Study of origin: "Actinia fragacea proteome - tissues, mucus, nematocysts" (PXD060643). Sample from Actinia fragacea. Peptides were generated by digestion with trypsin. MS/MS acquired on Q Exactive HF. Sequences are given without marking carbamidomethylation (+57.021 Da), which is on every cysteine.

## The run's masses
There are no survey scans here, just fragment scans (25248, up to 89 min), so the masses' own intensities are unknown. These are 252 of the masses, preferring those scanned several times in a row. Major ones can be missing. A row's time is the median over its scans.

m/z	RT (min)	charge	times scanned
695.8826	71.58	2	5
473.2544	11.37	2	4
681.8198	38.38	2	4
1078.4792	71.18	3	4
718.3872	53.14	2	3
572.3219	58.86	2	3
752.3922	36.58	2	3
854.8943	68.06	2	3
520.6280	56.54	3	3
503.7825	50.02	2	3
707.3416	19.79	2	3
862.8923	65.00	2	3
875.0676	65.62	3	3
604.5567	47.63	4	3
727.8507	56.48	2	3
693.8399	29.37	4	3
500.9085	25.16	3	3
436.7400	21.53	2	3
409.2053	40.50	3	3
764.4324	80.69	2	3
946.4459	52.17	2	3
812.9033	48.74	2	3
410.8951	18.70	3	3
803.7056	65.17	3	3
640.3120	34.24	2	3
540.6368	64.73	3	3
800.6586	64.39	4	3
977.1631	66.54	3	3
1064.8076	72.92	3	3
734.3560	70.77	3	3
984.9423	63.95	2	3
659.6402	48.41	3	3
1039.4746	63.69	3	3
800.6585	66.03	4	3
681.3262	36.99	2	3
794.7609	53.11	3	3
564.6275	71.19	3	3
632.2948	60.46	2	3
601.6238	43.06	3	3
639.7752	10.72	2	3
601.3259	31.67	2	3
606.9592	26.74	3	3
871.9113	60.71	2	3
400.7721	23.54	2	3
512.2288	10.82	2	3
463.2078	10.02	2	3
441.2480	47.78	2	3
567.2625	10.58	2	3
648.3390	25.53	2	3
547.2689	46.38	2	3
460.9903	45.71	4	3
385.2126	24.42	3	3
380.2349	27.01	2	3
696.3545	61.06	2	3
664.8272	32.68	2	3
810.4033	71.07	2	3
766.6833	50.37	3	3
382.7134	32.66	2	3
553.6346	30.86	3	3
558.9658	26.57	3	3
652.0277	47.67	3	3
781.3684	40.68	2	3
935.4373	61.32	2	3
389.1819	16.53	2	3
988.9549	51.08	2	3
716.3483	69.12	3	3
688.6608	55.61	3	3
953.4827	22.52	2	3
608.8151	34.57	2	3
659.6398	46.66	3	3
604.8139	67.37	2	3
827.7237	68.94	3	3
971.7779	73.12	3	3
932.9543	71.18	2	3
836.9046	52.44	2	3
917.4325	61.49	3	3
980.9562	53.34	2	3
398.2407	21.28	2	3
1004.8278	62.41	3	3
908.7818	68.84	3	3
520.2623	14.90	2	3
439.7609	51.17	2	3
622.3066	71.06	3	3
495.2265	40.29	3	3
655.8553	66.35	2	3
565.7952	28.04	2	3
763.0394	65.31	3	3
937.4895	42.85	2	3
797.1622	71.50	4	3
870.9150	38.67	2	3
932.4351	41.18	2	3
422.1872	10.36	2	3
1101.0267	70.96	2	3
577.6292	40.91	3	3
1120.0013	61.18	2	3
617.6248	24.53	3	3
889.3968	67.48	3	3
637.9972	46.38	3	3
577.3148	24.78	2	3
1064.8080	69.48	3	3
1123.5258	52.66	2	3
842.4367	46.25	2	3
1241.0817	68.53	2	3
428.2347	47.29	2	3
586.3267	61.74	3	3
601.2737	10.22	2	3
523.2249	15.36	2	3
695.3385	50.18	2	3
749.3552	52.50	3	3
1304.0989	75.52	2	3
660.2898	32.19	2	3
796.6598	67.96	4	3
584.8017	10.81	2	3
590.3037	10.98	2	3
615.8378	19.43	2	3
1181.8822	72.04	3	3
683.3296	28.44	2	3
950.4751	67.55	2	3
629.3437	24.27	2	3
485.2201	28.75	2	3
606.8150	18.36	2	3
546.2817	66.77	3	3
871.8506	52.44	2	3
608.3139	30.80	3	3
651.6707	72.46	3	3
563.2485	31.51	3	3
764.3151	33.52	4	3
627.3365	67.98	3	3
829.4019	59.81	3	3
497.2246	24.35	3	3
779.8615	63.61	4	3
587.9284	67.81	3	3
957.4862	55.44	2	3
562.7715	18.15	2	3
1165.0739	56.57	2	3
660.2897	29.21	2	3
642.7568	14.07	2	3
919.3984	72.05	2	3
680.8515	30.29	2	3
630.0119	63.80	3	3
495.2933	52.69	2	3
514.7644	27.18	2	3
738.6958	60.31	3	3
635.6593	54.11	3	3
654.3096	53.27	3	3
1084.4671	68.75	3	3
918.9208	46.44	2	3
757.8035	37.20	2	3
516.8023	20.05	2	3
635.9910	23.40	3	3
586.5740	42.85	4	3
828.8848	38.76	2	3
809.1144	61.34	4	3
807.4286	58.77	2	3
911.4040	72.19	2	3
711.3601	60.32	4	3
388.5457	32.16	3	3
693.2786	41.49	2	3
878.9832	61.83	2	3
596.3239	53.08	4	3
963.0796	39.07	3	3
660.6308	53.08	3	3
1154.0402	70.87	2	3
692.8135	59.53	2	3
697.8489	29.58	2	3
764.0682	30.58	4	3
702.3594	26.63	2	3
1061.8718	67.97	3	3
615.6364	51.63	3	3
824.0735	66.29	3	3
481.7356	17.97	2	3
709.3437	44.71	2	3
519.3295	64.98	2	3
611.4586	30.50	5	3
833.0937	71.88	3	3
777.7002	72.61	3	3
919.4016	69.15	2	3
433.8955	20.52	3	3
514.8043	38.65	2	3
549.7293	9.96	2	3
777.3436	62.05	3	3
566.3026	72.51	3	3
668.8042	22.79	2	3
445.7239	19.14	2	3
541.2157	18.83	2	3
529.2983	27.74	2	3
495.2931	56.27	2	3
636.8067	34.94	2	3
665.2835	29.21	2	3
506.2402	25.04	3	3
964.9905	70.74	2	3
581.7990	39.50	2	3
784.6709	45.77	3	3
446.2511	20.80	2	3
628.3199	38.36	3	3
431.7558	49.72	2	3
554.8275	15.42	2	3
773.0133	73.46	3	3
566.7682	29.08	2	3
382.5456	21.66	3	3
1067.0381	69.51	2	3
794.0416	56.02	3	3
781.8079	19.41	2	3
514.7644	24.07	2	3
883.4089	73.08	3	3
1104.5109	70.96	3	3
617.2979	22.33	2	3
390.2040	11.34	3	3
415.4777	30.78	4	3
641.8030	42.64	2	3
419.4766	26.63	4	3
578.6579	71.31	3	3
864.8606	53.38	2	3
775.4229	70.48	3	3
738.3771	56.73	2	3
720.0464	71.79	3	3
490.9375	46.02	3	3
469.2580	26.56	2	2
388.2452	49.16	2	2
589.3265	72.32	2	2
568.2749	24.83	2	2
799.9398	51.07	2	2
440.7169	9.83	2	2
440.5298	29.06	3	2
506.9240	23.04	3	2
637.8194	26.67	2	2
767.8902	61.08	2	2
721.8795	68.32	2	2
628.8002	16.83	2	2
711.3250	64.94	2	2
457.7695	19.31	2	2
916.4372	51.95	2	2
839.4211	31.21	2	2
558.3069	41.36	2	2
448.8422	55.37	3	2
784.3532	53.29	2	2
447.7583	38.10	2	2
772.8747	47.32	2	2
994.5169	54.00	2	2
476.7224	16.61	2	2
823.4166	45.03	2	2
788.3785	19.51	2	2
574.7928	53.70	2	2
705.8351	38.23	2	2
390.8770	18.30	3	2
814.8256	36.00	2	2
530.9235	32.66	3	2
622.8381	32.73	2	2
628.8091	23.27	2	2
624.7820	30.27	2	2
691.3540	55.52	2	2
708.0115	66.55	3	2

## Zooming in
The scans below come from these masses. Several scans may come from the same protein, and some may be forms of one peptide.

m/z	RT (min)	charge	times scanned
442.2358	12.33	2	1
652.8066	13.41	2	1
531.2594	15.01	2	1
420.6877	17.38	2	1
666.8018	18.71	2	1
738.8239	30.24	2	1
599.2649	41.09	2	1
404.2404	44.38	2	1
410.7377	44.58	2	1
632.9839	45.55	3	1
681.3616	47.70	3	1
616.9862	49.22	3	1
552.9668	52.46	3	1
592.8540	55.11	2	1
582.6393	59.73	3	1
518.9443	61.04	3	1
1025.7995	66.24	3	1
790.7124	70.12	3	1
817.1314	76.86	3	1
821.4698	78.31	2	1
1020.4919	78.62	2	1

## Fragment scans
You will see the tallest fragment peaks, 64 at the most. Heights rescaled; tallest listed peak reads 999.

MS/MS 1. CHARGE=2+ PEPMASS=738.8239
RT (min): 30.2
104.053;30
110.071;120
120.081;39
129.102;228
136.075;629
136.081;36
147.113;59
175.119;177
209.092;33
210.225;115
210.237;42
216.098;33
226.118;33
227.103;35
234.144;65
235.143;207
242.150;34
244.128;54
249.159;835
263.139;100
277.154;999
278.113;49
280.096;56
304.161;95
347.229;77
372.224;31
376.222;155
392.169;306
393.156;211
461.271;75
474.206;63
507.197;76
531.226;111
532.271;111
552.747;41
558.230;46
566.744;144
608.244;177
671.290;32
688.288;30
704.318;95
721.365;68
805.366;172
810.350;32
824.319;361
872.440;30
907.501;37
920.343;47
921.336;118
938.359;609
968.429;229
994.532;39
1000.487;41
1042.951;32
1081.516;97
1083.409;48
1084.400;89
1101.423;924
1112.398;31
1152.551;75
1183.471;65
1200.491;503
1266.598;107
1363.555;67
Top hit: LYVYNSETDGCR
Posterior probability: 99%
Ion assignments: 136.075 [immonium Y] | 175.119 [y_1] | 235.143 [internal YV-28] | 249.159 [a_2] | 263.139 [internal YV] | 277.154 [b_2] | 278.113 [internal YN] | 376.222 [b_3] | 392.169 [y_3] | 507.197 [y_4] | 608.244 [y_5] | 824.319 [y_7] | 920.343 [y_8-18] | 921.336 [y_8-17] | 938.359 [y_8] | 1083.409 [y_9-18] | 1084.400 [y_9-17] | 1101.423 [y_9] | 1183.471 [y_10-17] | 1200.491 [y_10] | 1363.555 [y_11]

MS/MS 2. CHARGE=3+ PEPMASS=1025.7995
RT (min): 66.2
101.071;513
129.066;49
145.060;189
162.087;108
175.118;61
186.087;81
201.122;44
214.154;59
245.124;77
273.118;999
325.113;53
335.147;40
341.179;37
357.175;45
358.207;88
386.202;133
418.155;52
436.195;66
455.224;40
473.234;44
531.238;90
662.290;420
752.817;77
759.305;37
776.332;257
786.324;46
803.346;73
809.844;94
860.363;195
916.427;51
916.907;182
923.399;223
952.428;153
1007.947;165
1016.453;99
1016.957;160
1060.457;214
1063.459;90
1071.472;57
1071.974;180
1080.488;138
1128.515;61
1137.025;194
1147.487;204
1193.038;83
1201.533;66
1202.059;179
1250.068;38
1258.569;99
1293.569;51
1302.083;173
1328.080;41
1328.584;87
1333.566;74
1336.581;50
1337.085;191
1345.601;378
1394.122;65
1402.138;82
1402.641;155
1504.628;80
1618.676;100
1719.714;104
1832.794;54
Top hit: SGQISSNELQQALTNGNWSHFNPETCR
Posterior probability: 99%
Ion assignments: 101.071 [immonium Q] | 145.060 [b_2] | 175.118 [y_1] | 186.087 [internal GQ] | 201.122 [internal IS] | 245.124 [a_3] | 273.118 [b_3] | 335.147 [y_2] | 357.175 [internal NEL] | 358.207 [a_4] | 386.202 [b_4] | 418.155 [internal SSNE] | 436.195 [y_3] | 455.224 [b_5-18] | 473.234 [b_5] | 662.290 [y_5] | 752.817 [y_12(2+)] | 759.305 [y_6-17] | 776.332 [y_6] | 786.324 [b_8-17] | 803.346 [b_8] | 809.844 [y_13(2+)] | 860.363 [y_14(2+)] | 916.427 [b_9] | 916.907 [y_15(2+)] | 923.399 [y_7] | 952.428 [y_16(2+)] | 1007.947 [y_17-17(2+)] | 1016.453 [y_17(2+)] | 1016.957 [y_17(2+)+i] | 1060.457 [y_8] | 1071.472 [y_18-18(2+)] | 1071.974 [y_18-17(2+)] | 1080.488 [y_18(2+)] | 1128.515 [y_19-17(2+)] | 1137.025 [y_19(2+)] | 1147.487 [y_9] | 1193.038 [y_20-17(2+)] | 1201.533 [y_20(2+)] | 1258.569 [y_21(2+)] | 1293.569 [y_22-17(2+)] | 1302.083 [y_22(2+)] | 1333.566 [y_10] | 1336.581 [y_23-18(2+)] | 1337.085 [y_23-17(2+)] | 1345.601 [y_23(2+)] | 1402.138 [y_24(2+)] | 1402.641 [y_24(2+)+i] | 1504.628 [y_12] | 1618.676 [y_13] | 1719.714 [y_14] | 1832.794 [y_15]

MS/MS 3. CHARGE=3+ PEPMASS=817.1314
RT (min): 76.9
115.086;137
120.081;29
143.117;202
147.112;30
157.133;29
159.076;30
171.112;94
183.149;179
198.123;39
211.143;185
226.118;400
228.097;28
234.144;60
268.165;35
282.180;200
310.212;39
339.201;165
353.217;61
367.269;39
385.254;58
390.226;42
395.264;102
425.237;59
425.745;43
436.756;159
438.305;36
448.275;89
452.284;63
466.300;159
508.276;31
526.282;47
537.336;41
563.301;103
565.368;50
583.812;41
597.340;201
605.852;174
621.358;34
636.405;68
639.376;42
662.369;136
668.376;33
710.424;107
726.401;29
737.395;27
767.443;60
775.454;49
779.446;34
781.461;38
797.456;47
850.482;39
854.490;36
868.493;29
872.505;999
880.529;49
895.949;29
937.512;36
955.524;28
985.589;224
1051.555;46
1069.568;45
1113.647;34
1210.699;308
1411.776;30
Top hit: AVPLALAMLSASNPQLPIVDTLSK
Posterior probability: 98%
Ion assignments: 143.117 [a_2] | 147.112 [y_1] | 159.076 [internal SA] | 171.112 [b_2] | 183.149 [internal PL-28] | 198.123 [internal PQ-28] | 211.143 [internal PL] | 226.118 [internal PQ] | 234.144 [y_2] | 268.165 [b_3] | 282.180 [internal PLA] | 310.212 [internal VPL] | 339.201 [internal PQL] | 395.264 [internal PLAL] | 425.237 [internal PIVD] | 436.756 [y_8(2+)] | 448.275 [y_4] | 452.284 [b_5] | 466.300 [internal PLALA] | 526.282 [internal PIVDT] | 563.301 [y_5] | 565.368 [b_6] | 597.340 [y_11-17(2+)] | 605.852 [y_11(2+)] | 636.405 [b_7] | 662.369 [y_6] | 767.443 [b_8] | 775.454 [y_7] | 854.490 [y_8-18] | 872.505 [y_8] | 880.529 [b_9] | 985.589 [y_9] | 1113.647 [y_10] | 1210.699 [y_11] | 1411.776 [y_13]

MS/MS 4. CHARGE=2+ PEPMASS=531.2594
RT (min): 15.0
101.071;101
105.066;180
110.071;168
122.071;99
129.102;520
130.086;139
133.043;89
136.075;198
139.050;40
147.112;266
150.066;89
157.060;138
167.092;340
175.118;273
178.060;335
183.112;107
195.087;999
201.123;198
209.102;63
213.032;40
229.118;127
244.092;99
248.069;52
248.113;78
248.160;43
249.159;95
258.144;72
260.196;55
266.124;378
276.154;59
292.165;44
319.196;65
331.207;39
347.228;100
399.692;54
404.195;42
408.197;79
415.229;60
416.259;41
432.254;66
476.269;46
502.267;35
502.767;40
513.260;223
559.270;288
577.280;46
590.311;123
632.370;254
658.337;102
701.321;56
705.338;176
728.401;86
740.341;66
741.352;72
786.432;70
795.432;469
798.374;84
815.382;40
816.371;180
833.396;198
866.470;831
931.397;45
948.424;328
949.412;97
Top hit: LDQDNESLK
Posterior probability: 99%
Ion assignments: 101.071 [immonium Q] | 129.102 [y_1-18] | 130.086 [y_1-17] | 147.112 [y_1] | 201.123 [a_2] | 229.118 [b_2] | 260.196 [y_2] | 347.228 [y_3] | 408.197 [y_7-18(2+)] | 476.269 [y_4] | 590.311 [y_5] | 705.338 [y_6] | 815.382 [y_7-18] | 816.371 [y_7-17] | 833.396 [y_7] | 931.397 [y_8-17] | 948.424 [y_8]
Further peaks fit a co-eluting peptide: GHAYTVTGVR/2 at m/z 530.78, with 175.118 [y_1] | 195.087 [b_2] | 266.124 [b_3] | 331.207 [y_3] | 432.254 [y_4] | 632.370 [y_6] | 795.432 [y_7] | 866.470 [y_8]

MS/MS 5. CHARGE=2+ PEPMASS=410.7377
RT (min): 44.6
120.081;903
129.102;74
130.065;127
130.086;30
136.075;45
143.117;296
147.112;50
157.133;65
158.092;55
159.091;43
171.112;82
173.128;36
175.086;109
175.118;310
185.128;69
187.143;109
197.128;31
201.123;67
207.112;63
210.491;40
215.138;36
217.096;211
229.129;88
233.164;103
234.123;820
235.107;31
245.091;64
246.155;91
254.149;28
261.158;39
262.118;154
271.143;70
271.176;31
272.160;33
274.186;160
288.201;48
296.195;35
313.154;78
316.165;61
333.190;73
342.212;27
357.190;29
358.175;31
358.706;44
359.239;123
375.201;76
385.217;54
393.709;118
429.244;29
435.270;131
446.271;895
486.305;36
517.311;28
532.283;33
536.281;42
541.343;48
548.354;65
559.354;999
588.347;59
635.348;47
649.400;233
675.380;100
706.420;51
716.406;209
Top hit: NFLSLAR
Posterior probability: 99%
Ion assignments: 120.081 [immonium F] | 157.133 [internal LA-28] | 158.092 [y_1-17] | 173.128 [internal LS-28] | 175.118 [y_1] | 185.128 [internal LA] | 201.123 [internal LS] | 229.129 [y_2-17] | 233.164 [internal FL-28] | 234.123 [a_2] | 245.091 [b_2-17] | 246.155 [y_2] | 261.158 [internal FL] | 262.118 [b_2] | 271.176 [y_5-18(2+)] | 342.212 [y_3-17] | 357.190 [b_3-18] | 358.175 [b_3-17] | 359.239 [y_3] | 375.201 [b_3] | 429.244 [y_4-17] | 446.271 [y_4] | 541.343 [y_5-18] | 559.354 [y_5] | 706.420 [y_6]
Further peaks fit a co-eluting peptide: AVTIFIR/2 at m/z 410.26, with 171.112 [b_2] | 272.160 [b_3] | 288.201 [y_2] | 435.270 [y_3] | 548.354 [y_4] | 649.400 [y_5]

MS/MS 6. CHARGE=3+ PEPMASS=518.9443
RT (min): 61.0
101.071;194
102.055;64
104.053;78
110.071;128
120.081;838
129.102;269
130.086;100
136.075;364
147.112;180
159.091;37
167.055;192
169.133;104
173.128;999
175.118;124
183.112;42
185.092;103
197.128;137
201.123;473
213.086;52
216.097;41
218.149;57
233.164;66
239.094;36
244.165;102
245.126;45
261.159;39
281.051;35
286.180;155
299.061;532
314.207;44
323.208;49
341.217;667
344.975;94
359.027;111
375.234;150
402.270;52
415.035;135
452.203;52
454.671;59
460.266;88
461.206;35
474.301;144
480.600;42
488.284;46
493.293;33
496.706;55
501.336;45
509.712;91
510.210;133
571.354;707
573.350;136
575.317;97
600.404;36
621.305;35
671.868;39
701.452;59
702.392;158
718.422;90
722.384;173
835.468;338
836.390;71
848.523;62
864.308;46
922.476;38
Top hit: DPDELHFTVVALAK
Posterior probability: 99%
Ion assignments: 102.055 [immonium E] | 110.071 [immonium H] | 120.081 [immonium F] | 129.102 [y_1-18] | 130.086 [y_1-17] | 147.112 [y_1] | 185.092 [a_2] | 201.123 [y_2-17] | 213.086 [b_2] | 218.149 [y_2] | 314.207 [y_3-17] | 402.270 [y_4] | 480.600 [y_13(3+)] | 493.293 [y_9(2+)] | 501.336 [y_5] | 600.404 [y_6] | 671.868 [y_12(2+)] | 701.452 [y_7] | 848.523 [y_8]

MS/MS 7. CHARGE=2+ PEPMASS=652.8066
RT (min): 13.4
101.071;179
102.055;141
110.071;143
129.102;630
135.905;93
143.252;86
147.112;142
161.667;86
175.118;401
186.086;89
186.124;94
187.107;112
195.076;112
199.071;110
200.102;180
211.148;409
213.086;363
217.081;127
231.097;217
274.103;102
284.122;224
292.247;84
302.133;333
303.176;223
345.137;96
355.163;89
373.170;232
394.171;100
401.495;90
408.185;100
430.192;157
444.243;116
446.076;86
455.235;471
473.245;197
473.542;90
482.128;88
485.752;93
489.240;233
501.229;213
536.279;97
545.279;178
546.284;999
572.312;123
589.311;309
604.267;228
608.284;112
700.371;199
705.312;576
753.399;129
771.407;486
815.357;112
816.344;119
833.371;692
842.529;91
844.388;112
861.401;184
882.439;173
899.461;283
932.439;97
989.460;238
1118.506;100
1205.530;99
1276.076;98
Top hit: VSEGVQTDGEQR
Posterior probability: 99%
Ion assignments: 101.071 [immonium Q] | 102.055 [immonium E] | 175.118 [y_1] | 187.107 [b_2] | 274.103 [internal SEG] | 303.176 [y_2] | 345.137 [internal QTD] | 355.163 [b_4-18] | 373.170 [b_4] | 408.185 [y_7-18(2+)] | 489.240 [y_4] | 604.267 [y_5] | 705.312 [y_6] | 815.357 [y_7-18] | 816.344 [y_7-17] | 833.371 [y_7] | 932.439 [y_8] | 989.460 [y_9] | 1118.506 [y_10] | 1205.530 [y_11]

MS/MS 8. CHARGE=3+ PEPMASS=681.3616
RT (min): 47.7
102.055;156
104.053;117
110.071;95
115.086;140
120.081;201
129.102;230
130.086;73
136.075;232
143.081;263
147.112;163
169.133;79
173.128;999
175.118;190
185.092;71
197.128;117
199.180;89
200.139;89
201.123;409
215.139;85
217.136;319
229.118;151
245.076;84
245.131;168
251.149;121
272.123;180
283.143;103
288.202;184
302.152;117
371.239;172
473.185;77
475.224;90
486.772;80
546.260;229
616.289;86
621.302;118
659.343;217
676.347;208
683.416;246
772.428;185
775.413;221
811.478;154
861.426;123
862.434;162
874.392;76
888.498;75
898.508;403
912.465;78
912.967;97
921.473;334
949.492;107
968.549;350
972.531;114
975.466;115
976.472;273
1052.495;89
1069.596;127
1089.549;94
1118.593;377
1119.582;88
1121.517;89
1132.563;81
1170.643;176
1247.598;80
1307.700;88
Top hit: SITGFQTHTTPVLLANGER
Posterior probability: 99%
Ion assignments: 102.055 [immonium E] | 110.071 [immonium H] | 120.081 [immonium F] | 173.128 [a_2] | 175.118 [y_1] | 201.123 [b_2] | 475.224 [y_4] | 546.260 [y_5] | 659.343 [y_6] | 772.428 [y_7] | 775.413 [b_15-18(2+)] | 862.434 [y_16-17(2+)] | 912.465 [y_17-18(2+)] | 912.967 [y_17-17(2+)] | 921.473 [y_17(2+)] | 968.549 [y_9] | 1069.596 [y_10] | 1170.643 [y_11] | 1307.700 [y_12]
Further peaks fit a co-eluting peptide: LDEDLVTEEGLK/2 at m/z 680.84, with 147.112 [y_1] | 229.118 [b_2] | 473.185 [b_4] | 676.347 [y_6] | 888.498 [y_8] | 1132.563 [y_10] | 1247.598 [y_11]

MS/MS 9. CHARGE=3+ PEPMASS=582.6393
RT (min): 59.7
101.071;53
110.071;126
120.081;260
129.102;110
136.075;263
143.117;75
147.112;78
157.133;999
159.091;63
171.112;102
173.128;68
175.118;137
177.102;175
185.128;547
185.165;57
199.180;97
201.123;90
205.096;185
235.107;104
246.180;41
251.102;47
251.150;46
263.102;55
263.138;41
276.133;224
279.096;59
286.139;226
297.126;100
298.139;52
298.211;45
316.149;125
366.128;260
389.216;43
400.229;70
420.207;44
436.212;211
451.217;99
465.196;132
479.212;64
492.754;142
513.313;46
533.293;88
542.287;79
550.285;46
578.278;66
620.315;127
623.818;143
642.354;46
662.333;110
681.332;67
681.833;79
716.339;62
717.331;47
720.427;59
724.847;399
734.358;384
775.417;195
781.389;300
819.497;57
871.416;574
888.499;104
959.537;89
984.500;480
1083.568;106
Top hit: ALLSDYVLHNSNIMR
Posterior probability: 99%
Ion assignments: 110.071 [immonium H] | 136.075 [immonium Y] | 157.133 [a_2] | 173.128 [internal LS-28] | 175.118 [y_1] | 185.128 [b_2] | 201.123 [internal LS] | 251.102 [internal DY-28] | 251.150 [internal LH] | 263.138 [internal YV] | 279.096 [internal DY] | 298.139 [internal LSD-18] | 298.211 [b_3] | 316.149 [internal LSD] | 366.128 [internal SDY] | 436.212 [y_7(2+)] | 465.196 [internal SDYV] | 479.212 [internal LSDY] | 492.754 [y_8(2+)] | 542.287 [y_9(2+)] | 620.315 [y_5] | 623.818 [y_10(2+)] | 681.332 [y_11(2+)] | 681.833 [y_11(2+)+i] | 717.331 [y_6-17] | 724.847 [y_12(2+)] | 734.358 [y_6] | 781.389 [y_13(2+)] | 871.416 [y_7] | 984.500 [y_8] | 1083.568 [y_9]

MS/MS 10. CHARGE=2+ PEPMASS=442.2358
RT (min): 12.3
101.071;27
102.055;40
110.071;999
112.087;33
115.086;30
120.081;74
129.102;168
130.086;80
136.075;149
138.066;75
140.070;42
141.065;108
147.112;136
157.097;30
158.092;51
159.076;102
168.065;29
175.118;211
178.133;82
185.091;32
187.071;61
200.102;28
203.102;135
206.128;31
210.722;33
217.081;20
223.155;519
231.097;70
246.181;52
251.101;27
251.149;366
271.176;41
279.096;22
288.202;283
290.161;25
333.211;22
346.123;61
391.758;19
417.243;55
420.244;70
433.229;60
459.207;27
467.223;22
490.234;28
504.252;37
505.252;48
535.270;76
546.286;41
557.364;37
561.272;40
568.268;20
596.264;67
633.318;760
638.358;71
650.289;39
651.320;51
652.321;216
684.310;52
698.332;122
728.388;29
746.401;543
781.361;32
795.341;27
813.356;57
Top hit: HLSEEIR
Posterior probability: 99%
Ion assignments: 102.055 [immonium E] | 110.071 [immonium H] | 112.087 [immonium R-17] | 158.092 [y_1-17] | 175.118 [y_1] | 217.081 [internal SE] | 223.155 [a_2] | 251.149 [b_2] | 271.176 [y_2-17] | 288.202 [y_2] | 346.123 [internal SEE] | 417.243 [y_3] | 433.229 [precursor-18(2+)] | 459.207 [internal LSEE] | 467.223 [b_4] | 546.286 [y_4] | 568.268 [a_5] | 596.264 [b_5] | 633.318 [y_5] | 728.388 [y_6-18] | 746.401 [y_6]

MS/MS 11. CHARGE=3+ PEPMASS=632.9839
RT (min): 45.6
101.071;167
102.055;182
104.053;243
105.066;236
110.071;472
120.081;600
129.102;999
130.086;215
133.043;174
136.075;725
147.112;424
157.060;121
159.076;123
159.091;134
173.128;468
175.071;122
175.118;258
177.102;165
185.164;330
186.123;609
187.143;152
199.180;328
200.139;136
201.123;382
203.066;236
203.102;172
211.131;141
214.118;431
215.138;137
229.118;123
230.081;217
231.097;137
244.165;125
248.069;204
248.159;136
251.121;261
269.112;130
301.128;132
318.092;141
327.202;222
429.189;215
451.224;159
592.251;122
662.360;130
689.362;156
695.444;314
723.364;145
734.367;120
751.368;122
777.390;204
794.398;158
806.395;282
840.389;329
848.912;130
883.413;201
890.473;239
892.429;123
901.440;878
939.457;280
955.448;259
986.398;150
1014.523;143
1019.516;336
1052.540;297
Top hit: LSTESEVHIPDCPLATK
Posterior probability: 90%
Ion assignments: 102.055 [immonium E] | 110.071 [immonium H] | 129.102 [y_1-18] | 130.086 [y_1-17] | 133.043 [immonium C(cam)] | 147.112 [y_1] | 173.128 [a_2] | 201.123 [b_2] | 248.159 [y_2] | 451.224 [y_8(2+)] | 689.362 [y_6] | 848.912 [y_15(2+)] | 883.413 [b_8] | 892.429 [y_16(2+)] | 901.440 [y_8] | 1014.523 [y_9]

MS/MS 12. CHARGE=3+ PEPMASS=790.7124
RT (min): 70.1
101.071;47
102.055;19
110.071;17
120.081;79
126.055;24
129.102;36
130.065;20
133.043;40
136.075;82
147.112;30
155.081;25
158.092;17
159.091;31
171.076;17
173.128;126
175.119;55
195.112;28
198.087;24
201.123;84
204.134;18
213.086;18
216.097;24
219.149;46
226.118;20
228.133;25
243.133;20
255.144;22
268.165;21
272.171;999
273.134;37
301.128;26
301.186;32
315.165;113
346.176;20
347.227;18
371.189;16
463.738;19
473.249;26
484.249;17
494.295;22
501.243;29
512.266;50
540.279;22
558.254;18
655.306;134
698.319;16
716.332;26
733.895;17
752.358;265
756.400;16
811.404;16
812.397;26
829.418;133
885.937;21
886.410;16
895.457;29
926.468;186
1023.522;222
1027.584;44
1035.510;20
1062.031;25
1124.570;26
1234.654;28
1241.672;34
Top hit: SINWSQLEAGCTPPPFTPDPR
Posterior probability: 99%
Ion assignments: 101.071 [immonium Q] | 102.055 [immonium E] | 120.081 [immonium F] | 133.043 [immonium C(cam)] | 158.092 [y_1-17] | 159.091 [immonium W] | 173.128 [a_2] | 175.119 [y_1] | 195.112 [internal PP] | 198.087 [internal SQ-18] | 201.123 [b_2] | 213.086 [internal PD] | 216.097 [internal SQ] | 228.133 [internal IN] | 243.133 [internal LE] | 255.144 [y_2-17] | 272.171 [y_2] | 273.134 [internal NW-28] | 301.128 [internal NW] | 315.165 [b_3] | 346.176 [internal PFT] | 371.189 [internal QLE] | 463.738 [y_8(2+)] | 473.249 [a_4] | 484.249 [y_4] | 501.243 [b_4] | 512.266 [y_9(2+)] | 540.279 [internal PPPFT] | 558.254 [internal PFTPD] | 655.306 [internal PPFTPD] | 698.319 [b_6-18] | 716.332 [b_6] | 811.404 [b_7-18] | 812.397 [b_7-17] | 829.418 [b_7] | 926.468 [y_8] | 1023.522 [y_9] | 1124.570 [y_10]

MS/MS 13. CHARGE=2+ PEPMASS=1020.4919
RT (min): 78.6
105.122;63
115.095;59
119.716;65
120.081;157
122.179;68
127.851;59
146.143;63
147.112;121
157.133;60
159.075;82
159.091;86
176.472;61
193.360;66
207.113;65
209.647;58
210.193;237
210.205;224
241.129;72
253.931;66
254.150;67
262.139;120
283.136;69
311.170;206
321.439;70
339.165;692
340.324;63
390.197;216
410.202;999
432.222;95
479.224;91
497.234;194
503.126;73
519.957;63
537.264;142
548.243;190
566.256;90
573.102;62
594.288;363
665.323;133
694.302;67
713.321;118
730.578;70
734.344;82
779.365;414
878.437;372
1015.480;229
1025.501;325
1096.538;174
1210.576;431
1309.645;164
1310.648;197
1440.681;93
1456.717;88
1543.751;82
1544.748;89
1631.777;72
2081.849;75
Top hit: [-17.0265]-QNLASSFVNAFVNAGFGADK
Posterior probability: 99%
Ion assignments: 120.081 [immonium F] | 147.112 [y_1] | 159.075 [internal AS] | 262.139 [y_2] | 311.170 [a_3] | 339.165 [b_3] | 390.197 [y_4] | 410.202 [b_4] | 432.222 [internal FVNA] | 479.224 [b_5-18] | 497.234 [b_5] | 537.264 [y_5] | 566.256 [b_6-18] | 594.288 [y_6] | 665.323 [y_7] | 713.321 [b_7-18] | 779.365 [y_8] | 878.437 [y_9] | 1015.480 [b_10] | 1025.501 [y_10] | 1096.538 [y_11] | 1210.576 [y_12] | 1309.645 [y_13] | 1310.648 [y_13+i] | 1456.717 [y_14] | 1543.751 [y_15] | 1544.748 [y_15+i]

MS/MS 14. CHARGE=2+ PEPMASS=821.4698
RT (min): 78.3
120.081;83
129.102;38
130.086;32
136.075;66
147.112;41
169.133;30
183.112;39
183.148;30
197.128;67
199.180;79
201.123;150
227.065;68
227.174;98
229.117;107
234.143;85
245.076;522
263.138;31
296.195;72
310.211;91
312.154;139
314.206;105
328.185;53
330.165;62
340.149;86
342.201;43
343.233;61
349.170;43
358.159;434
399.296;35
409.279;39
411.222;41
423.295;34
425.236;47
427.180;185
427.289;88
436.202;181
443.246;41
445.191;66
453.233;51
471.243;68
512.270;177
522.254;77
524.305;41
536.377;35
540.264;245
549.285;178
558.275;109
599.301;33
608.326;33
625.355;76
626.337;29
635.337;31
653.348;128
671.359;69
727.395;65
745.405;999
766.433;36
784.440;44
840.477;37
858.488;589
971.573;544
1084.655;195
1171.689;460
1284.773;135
Top hit: EDILSLILPVLSDSK
Posterior probability: 99%
Ion assignments: 129.102 [y_1-18] | 130.086 [y_1-17] | 147.112 [y_1] | 169.133 [internal PV-28] | 183.112 [internal LS-18] | 197.128 [internal PV] | 199.180 [internal IL-28] | 201.123 [internal LS] | 227.065 [b_2-18] | 227.174 [internal IL] | 229.117 [internal DI] | 234.143 [y_2] | 245.076 [b_2] | 296.195 [internal ILS-18] | 310.211 [internal LPV] | 314.206 [internal ILS] | 330.165 [a_3] | 340.149 [b_3-18] | 342.201 [internal DIL] | 349.170 [y_3] | 358.159 [b_3] | 423.295 [internal ILPV] | 427.289 [internal ILSL] | 436.202 [y_4] | 443.246 [a_4] | 453.233 [b_4-18] | 471.243 [b_4] | 512.270 [internal PVLSD] | 540.264 [b_5-18] | 549.285 [y_5] | 558.275 [b_5] | 599.301 [internal PVLSDS] | 653.348 [b_6-18] | 671.359 [b_6] | 727.395 [y_7-18] | 745.405 [y_7] | 766.433 [b_7-18] | 784.440 [b_7] | 840.477 [y_8-18] | 858.488 [y_8] | 971.573 [y_9] | 1084.655 [y_10] | 1171.689 [y_11] | 1284.773 [y_12]

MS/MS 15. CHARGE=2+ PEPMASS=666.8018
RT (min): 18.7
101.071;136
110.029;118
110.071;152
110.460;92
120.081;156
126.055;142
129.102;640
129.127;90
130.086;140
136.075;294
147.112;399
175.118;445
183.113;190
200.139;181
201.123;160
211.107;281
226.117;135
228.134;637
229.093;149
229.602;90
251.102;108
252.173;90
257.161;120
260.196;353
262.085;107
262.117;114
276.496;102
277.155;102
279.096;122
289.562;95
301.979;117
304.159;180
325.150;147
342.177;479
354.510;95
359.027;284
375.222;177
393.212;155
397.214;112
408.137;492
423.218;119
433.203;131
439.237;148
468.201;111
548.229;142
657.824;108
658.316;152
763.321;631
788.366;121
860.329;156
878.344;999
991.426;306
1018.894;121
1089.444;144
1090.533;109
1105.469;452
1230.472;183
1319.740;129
Top hit: LNNLDTNDEER
Posterior probability: 99%
Ion assignments: 175.118 [y_1] | 200.139 [a_2] | 211.107 [b_2-17] | 228.134 [b_2] | 229.093 [internal NN] | 304.159 [y_2] | 325.150 [b_3-17] | 342.177 [b_3] | 433.203 [y_3] | 548.229 [y_4] | 763.321 [y_6] | 860.329 [y_7-18] | 878.344 [y_7] | 991.426 [y_8] | 1105.469 [y_9]

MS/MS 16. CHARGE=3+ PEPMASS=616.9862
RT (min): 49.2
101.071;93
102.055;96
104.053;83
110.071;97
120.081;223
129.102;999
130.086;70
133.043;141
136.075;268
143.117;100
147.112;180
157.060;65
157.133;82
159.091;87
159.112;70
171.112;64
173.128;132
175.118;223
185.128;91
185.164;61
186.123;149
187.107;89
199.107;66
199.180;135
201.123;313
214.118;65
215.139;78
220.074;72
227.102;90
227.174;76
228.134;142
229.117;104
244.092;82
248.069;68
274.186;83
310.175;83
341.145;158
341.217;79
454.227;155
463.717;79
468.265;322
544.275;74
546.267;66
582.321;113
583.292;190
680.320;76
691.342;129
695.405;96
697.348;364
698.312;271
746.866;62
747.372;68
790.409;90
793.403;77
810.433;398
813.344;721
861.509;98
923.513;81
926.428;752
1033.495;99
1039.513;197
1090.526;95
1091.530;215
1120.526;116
Top hit: DLKPENLLLDDDGHVR
Posterior probability: 99%
Ion assignments: 102.055 [immonium E] | 110.071 [immonium H] | 175.118 [y_1] | 199.107 [internal PE-28] | 199.180 [internal LL-28] | 201.123 [a_2] | 227.102 [internal PE] | 227.174 [internal LL] | 228.134 [internal NL] | 229.117 [b_2] | 244.092 [internal EN] | 274.186 [y_2] | 341.145 [internal PEN] | 341.217 [internal NLL] | 454.227 [internal PENL] | 463.717 [y_8(2+)] | 468.265 [y_4] | 583.292 [y_5] | 680.320 [b_6-17] | 691.342 [b_12(2+)] | 697.348 [b_6] | 698.312 [y_6] | 746.866 [y_13(2+)] | 747.372 [y_13(2+)+i] | 793.403 [b_7-17] | 810.433 [b_7] | 813.344 [y_7] | 923.513 [b_8] | 926.428 [y_8] | 1039.513 [y_9]

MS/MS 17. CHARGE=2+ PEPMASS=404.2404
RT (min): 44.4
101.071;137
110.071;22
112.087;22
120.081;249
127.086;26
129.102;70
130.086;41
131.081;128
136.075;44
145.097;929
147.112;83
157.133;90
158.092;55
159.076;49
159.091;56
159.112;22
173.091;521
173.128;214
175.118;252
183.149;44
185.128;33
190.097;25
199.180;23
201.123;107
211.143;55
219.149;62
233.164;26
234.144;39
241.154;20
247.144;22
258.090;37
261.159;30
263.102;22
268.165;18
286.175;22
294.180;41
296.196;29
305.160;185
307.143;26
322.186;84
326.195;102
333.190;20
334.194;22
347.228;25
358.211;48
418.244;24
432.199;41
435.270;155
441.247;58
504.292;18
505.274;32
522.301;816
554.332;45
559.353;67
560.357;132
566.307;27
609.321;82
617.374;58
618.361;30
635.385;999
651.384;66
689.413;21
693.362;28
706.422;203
Top hit: TALSIFR
Posterior probability: 99%
Ion assignments: 112.087 [immonium R-17] | 120.081 [immonium F] | 145.097 [a_2] | 157.133 [internal AL-28] | 158.092 [y_1-17] | 173.091 [b_2] | 173.128 [internal LS-28] | 175.118 [y_1] | 185.128 [internal AL] | 201.123 [internal LS] | 233.164 [internal IF-28] | 261.159 [internal IF] | 268.165 [b_3-18] | 286.175 [b_3] | 305.160 [y_2-17] | 322.186 [y_2] | 418.244 [y_3-17] | 435.270 [y_3] | 504.292 [y_4-18] | 505.274 [y_4-17] | 522.301 [y_4] | 617.374 [y_5-18] | 618.361 [y_5-17] | 635.385 [y_5] | 706.422 [y_6]

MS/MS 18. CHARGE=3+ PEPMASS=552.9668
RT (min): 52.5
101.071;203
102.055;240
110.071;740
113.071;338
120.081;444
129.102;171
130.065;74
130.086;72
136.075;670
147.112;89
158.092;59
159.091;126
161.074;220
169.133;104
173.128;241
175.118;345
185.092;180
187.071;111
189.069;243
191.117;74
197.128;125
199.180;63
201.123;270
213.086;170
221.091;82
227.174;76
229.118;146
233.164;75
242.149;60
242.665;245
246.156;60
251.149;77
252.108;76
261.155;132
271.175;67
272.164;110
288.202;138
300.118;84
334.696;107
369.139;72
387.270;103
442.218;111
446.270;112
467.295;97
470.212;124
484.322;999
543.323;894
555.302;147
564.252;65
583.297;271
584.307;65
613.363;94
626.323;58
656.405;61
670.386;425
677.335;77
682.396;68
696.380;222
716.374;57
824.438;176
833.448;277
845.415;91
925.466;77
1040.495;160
Top hit: AFNHLLQYGEPVIR
Posterior probability: 99%
Ion assignments: 101.071 [immonium Q] | 102.055 [immonium E] | 110.071 [immonium H] | 120.081 [immonium F] | 136.075 [immonium Y] | 158.092 [y_1-17] | 169.133 [internal PV-28] | 175.118 [y_1] | 187.071 [internal GE] | 191.117 [a_2] | 197.128 [internal PV] | 199.180 [internal LL-28] | 221.091 [internal YG] | 227.174 [internal LL] | 242.149 [internal LQ] | 242.665 [y_4(2+)] | 251.149 [internal HL] | 252.108 [internal NH] | 271.175 [y_2-17] | 288.202 [y_2] | 387.270 [y_3] | 442.218 [a_4] | 467.295 [y_4-17] | 470.212 [b_4] | 484.322 [y_4] | 555.302 [a_5] | 583.297 [b_5] | 613.363 [y_5] | 670.386 [y_6] | 696.380 [b_6] | 824.438 [b_7] | 833.448 [y_7]

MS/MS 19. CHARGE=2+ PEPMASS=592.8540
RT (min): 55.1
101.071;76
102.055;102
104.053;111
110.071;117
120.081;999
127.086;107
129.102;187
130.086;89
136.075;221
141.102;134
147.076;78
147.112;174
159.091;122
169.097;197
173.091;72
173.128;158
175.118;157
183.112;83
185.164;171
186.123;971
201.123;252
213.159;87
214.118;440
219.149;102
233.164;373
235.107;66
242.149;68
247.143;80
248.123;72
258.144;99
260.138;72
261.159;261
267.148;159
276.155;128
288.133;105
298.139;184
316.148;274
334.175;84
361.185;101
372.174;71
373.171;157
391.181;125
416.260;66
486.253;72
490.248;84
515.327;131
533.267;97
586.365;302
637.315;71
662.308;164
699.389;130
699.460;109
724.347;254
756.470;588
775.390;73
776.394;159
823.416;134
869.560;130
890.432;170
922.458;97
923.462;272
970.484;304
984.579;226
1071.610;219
Top hit: ISDLGLAVQIR
Posterior probability: 99%
Ion assignments: 101.071 [immonium Q] | 173.128 [a_2] | 175.118 [y_1] | 183.112 [b_2-18] | 201.123 [b_2] | 242.149 [internal GLA] | 298.139 [b_3-18] | 316.148 [b_3] | 373.171 [internal SDLG] | 416.260 [y_3] | 486.253 [b_5] | 515.327 [y_4] | 586.365 [y_5] | 756.470 [y_7] | 869.560 [y_8] | 984.579 [y_9] | 1071.610 [y_10]

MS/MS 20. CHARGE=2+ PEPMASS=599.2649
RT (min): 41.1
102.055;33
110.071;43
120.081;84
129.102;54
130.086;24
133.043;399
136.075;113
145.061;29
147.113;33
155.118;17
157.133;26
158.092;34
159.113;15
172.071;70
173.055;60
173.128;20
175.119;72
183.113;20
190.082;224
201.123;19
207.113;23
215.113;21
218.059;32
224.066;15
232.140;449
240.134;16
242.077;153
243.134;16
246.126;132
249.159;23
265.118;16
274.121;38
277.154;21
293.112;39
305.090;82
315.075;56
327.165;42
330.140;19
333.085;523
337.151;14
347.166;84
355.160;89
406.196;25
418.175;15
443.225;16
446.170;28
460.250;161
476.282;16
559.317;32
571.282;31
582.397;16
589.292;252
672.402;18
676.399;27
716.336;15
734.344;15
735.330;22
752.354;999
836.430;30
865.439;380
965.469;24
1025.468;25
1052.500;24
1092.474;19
Top hit: DGCIYELDGR
Posterior probability: 99%
Ion assignments: 102.055 [immonium E] | 133.043 [immonium C(cam)] | 136.075 [immonium Y] | 145.061 [a_2] | 158.092 [y_1-17] | 173.055 [b_2] | 175.119 [y_1] | 215.113 [y_2-17] | 218.059 [internal GC] | 232.140 [y_2] | 243.134 [internal EL] | 246.126 [internal CI-28] | 249.159 [internal IY-28] | 265.118 [internal YE-28] | 274.121 [internal CI] | 277.154 [internal IY] | 293.112 [internal YE] | 305.090 [a_3] | 315.075 [b_3-18] | 330.140 [y_3-17] | 333.085 [b_3] | 347.166 [y_3] | 406.196 [internal IYE] | 418.175 [a_4] | 443.225 [y_4-17] | 446.170 [b_4] | 460.250 [y_4] | 571.282 [y_5-18] | 589.292 [y_5] | 734.344 [y_6-18] | 735.330 [y_6-17] | 752.354 [y_6] | 865.439 [y_7] | 1025.468 [y_8]

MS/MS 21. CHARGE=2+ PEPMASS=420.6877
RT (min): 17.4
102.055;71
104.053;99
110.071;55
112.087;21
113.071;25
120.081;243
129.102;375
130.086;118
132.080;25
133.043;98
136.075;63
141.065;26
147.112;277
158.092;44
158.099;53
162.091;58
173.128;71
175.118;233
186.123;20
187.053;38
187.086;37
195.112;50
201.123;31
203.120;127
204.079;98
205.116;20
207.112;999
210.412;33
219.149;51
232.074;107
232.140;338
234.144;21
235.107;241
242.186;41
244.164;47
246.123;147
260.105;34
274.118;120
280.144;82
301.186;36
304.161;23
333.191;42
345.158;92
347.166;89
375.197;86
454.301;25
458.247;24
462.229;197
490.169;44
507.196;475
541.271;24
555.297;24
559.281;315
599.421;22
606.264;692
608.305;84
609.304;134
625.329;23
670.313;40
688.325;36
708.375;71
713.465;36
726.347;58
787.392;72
Top hit: no confident match

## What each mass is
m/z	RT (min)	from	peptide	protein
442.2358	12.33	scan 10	HLSEEIR	26S proteasome non-ATPase regulatory subunit 2 (A0A6P8HCE6)
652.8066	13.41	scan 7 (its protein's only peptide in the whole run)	VSEGVQTDGEQR	Vacuolar protein sorting-associated protein 13A-like (A0A6P8HV15) (rests on one peptide)
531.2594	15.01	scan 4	LDQDNESLK	Golgi reassembly-stacking protein 2-like (A0A6P8H7J2)
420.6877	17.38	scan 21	not assigned	-
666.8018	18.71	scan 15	LNNLDTNDEER	Uncharacterized protein LOC116307082 (A0A6P8J0Q9)
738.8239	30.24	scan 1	LYVYNSETDGCR	Golgi reassembly-stacking protein 2-like (A0A6P8H7J2)
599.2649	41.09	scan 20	DGCIYELDGR	Ubiquitin carboxyl-terminal hydrolase (A0A6P8H347)
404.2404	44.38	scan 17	TALSIFR	26S proteasome non-ATPase regulatory subunit 2 (A0A6P8HCE6)
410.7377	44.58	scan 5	NFLSLAR	26S proteasome non-ATPase regulatory subunit 2 (A0A6P8HCE6)
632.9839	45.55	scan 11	LSTESEVHIPDCPLATK	Uncharacterized protein LOC116307082 (A0A6P8J0Q9)
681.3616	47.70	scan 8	SITGFQTHTTPVLLANGER	26S proteasome non-ATPase regulatory subunit 2 (A0A6P8HCE6)
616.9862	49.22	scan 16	DLKPENLLLDDDGHVR	G protein-coupled receptor kinase (A0A6P8H432)
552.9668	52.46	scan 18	AFNHLLQYGEPVIR	26S proteasome non-ATPase regulatory subunit 2 (A0A6P8HCE6)
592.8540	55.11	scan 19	ISDLGLAVQIR	G protein-coupled receptor kinase (A0A6P8H432)
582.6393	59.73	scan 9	ALLSDYVLHNSNIMR	26S proteasome non-ATPase regulatory subunit 2 (A0A6P8HCE6)
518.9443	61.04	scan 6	DPDELHFTVVALAK	Ubiquitin carboxyl-terminal hydrolase (A0A6P8H347)
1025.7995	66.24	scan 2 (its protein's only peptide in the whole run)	SGQISSNELQQALTNGNWSHFNPETCR	Programmed cell death protein 6-like (A0A6P8HE77) (rests on one peptide)
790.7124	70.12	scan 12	SINWSQLEAGCTPPPFTPDPR	G protein-coupled receptor kinase (A0A6P8H432)
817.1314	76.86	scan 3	AVPLALAMLSASNPQLPIVDTLSK	26S proteasome non-ATPase regulatory subunit 2 (A0A6P8HCE6)
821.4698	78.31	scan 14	EDILSLILPVLSDSK	26S proteasome non-ATPase regulatory subunit 2 (A0A6P8HCE6)
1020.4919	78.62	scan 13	[-17.0265]-QNLASSFVNAFVNAGFGADK	26S proteasome non-ATPase regulatory subunit 2 (A0A6P8HCE6)

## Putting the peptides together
- Scans 1 and 4: 2 peptides of Golgi reassembly-stacking protein 2-like (LOC116288756, A0A6P8H7J2, Actinia tenebrosa). These scans cover residues 48-56 and 163-174 of its 439 residues.
- Scans 3, 5, 8, 9, 10, 13, 14, 17 and 18: 9 peptides of 26S proteasome non-ATPase regulatory subunit 2 (LOC116287649, A0A6P8HCE6, Actinia tenebrosa). These scans cover residues 148-154, 237-243, 319-325, 359-378, 453-467, 484-498, 666-679, 681-704 and 853-871 of its 904 residues.
- Scans 6 and 20: 2 peptides of Ubiquitin carboxyl-terminal hydrolase (LOC116287341, A0A6P8H347, Actinia tenebrosa). These scans cover residues 177-186 and 216-229 of its 230 residues.
- Scans 11 and 15: 2 peptides of Uncharacterized protein LOC116307082 (LOC116307082, A0A6P8J0Q9, Actinia tenebrosa). These scans cover residues 261-271 and 984-1000 of its 1421 residues.
- Scans 12, 16 and 19: 3 peptides of G protein-coupled receptor kinase (LOC116288429, A0A6P8H432, Actinia tenebrosa). These scans cover residues 325-351 and 461-481 of its 573 residues.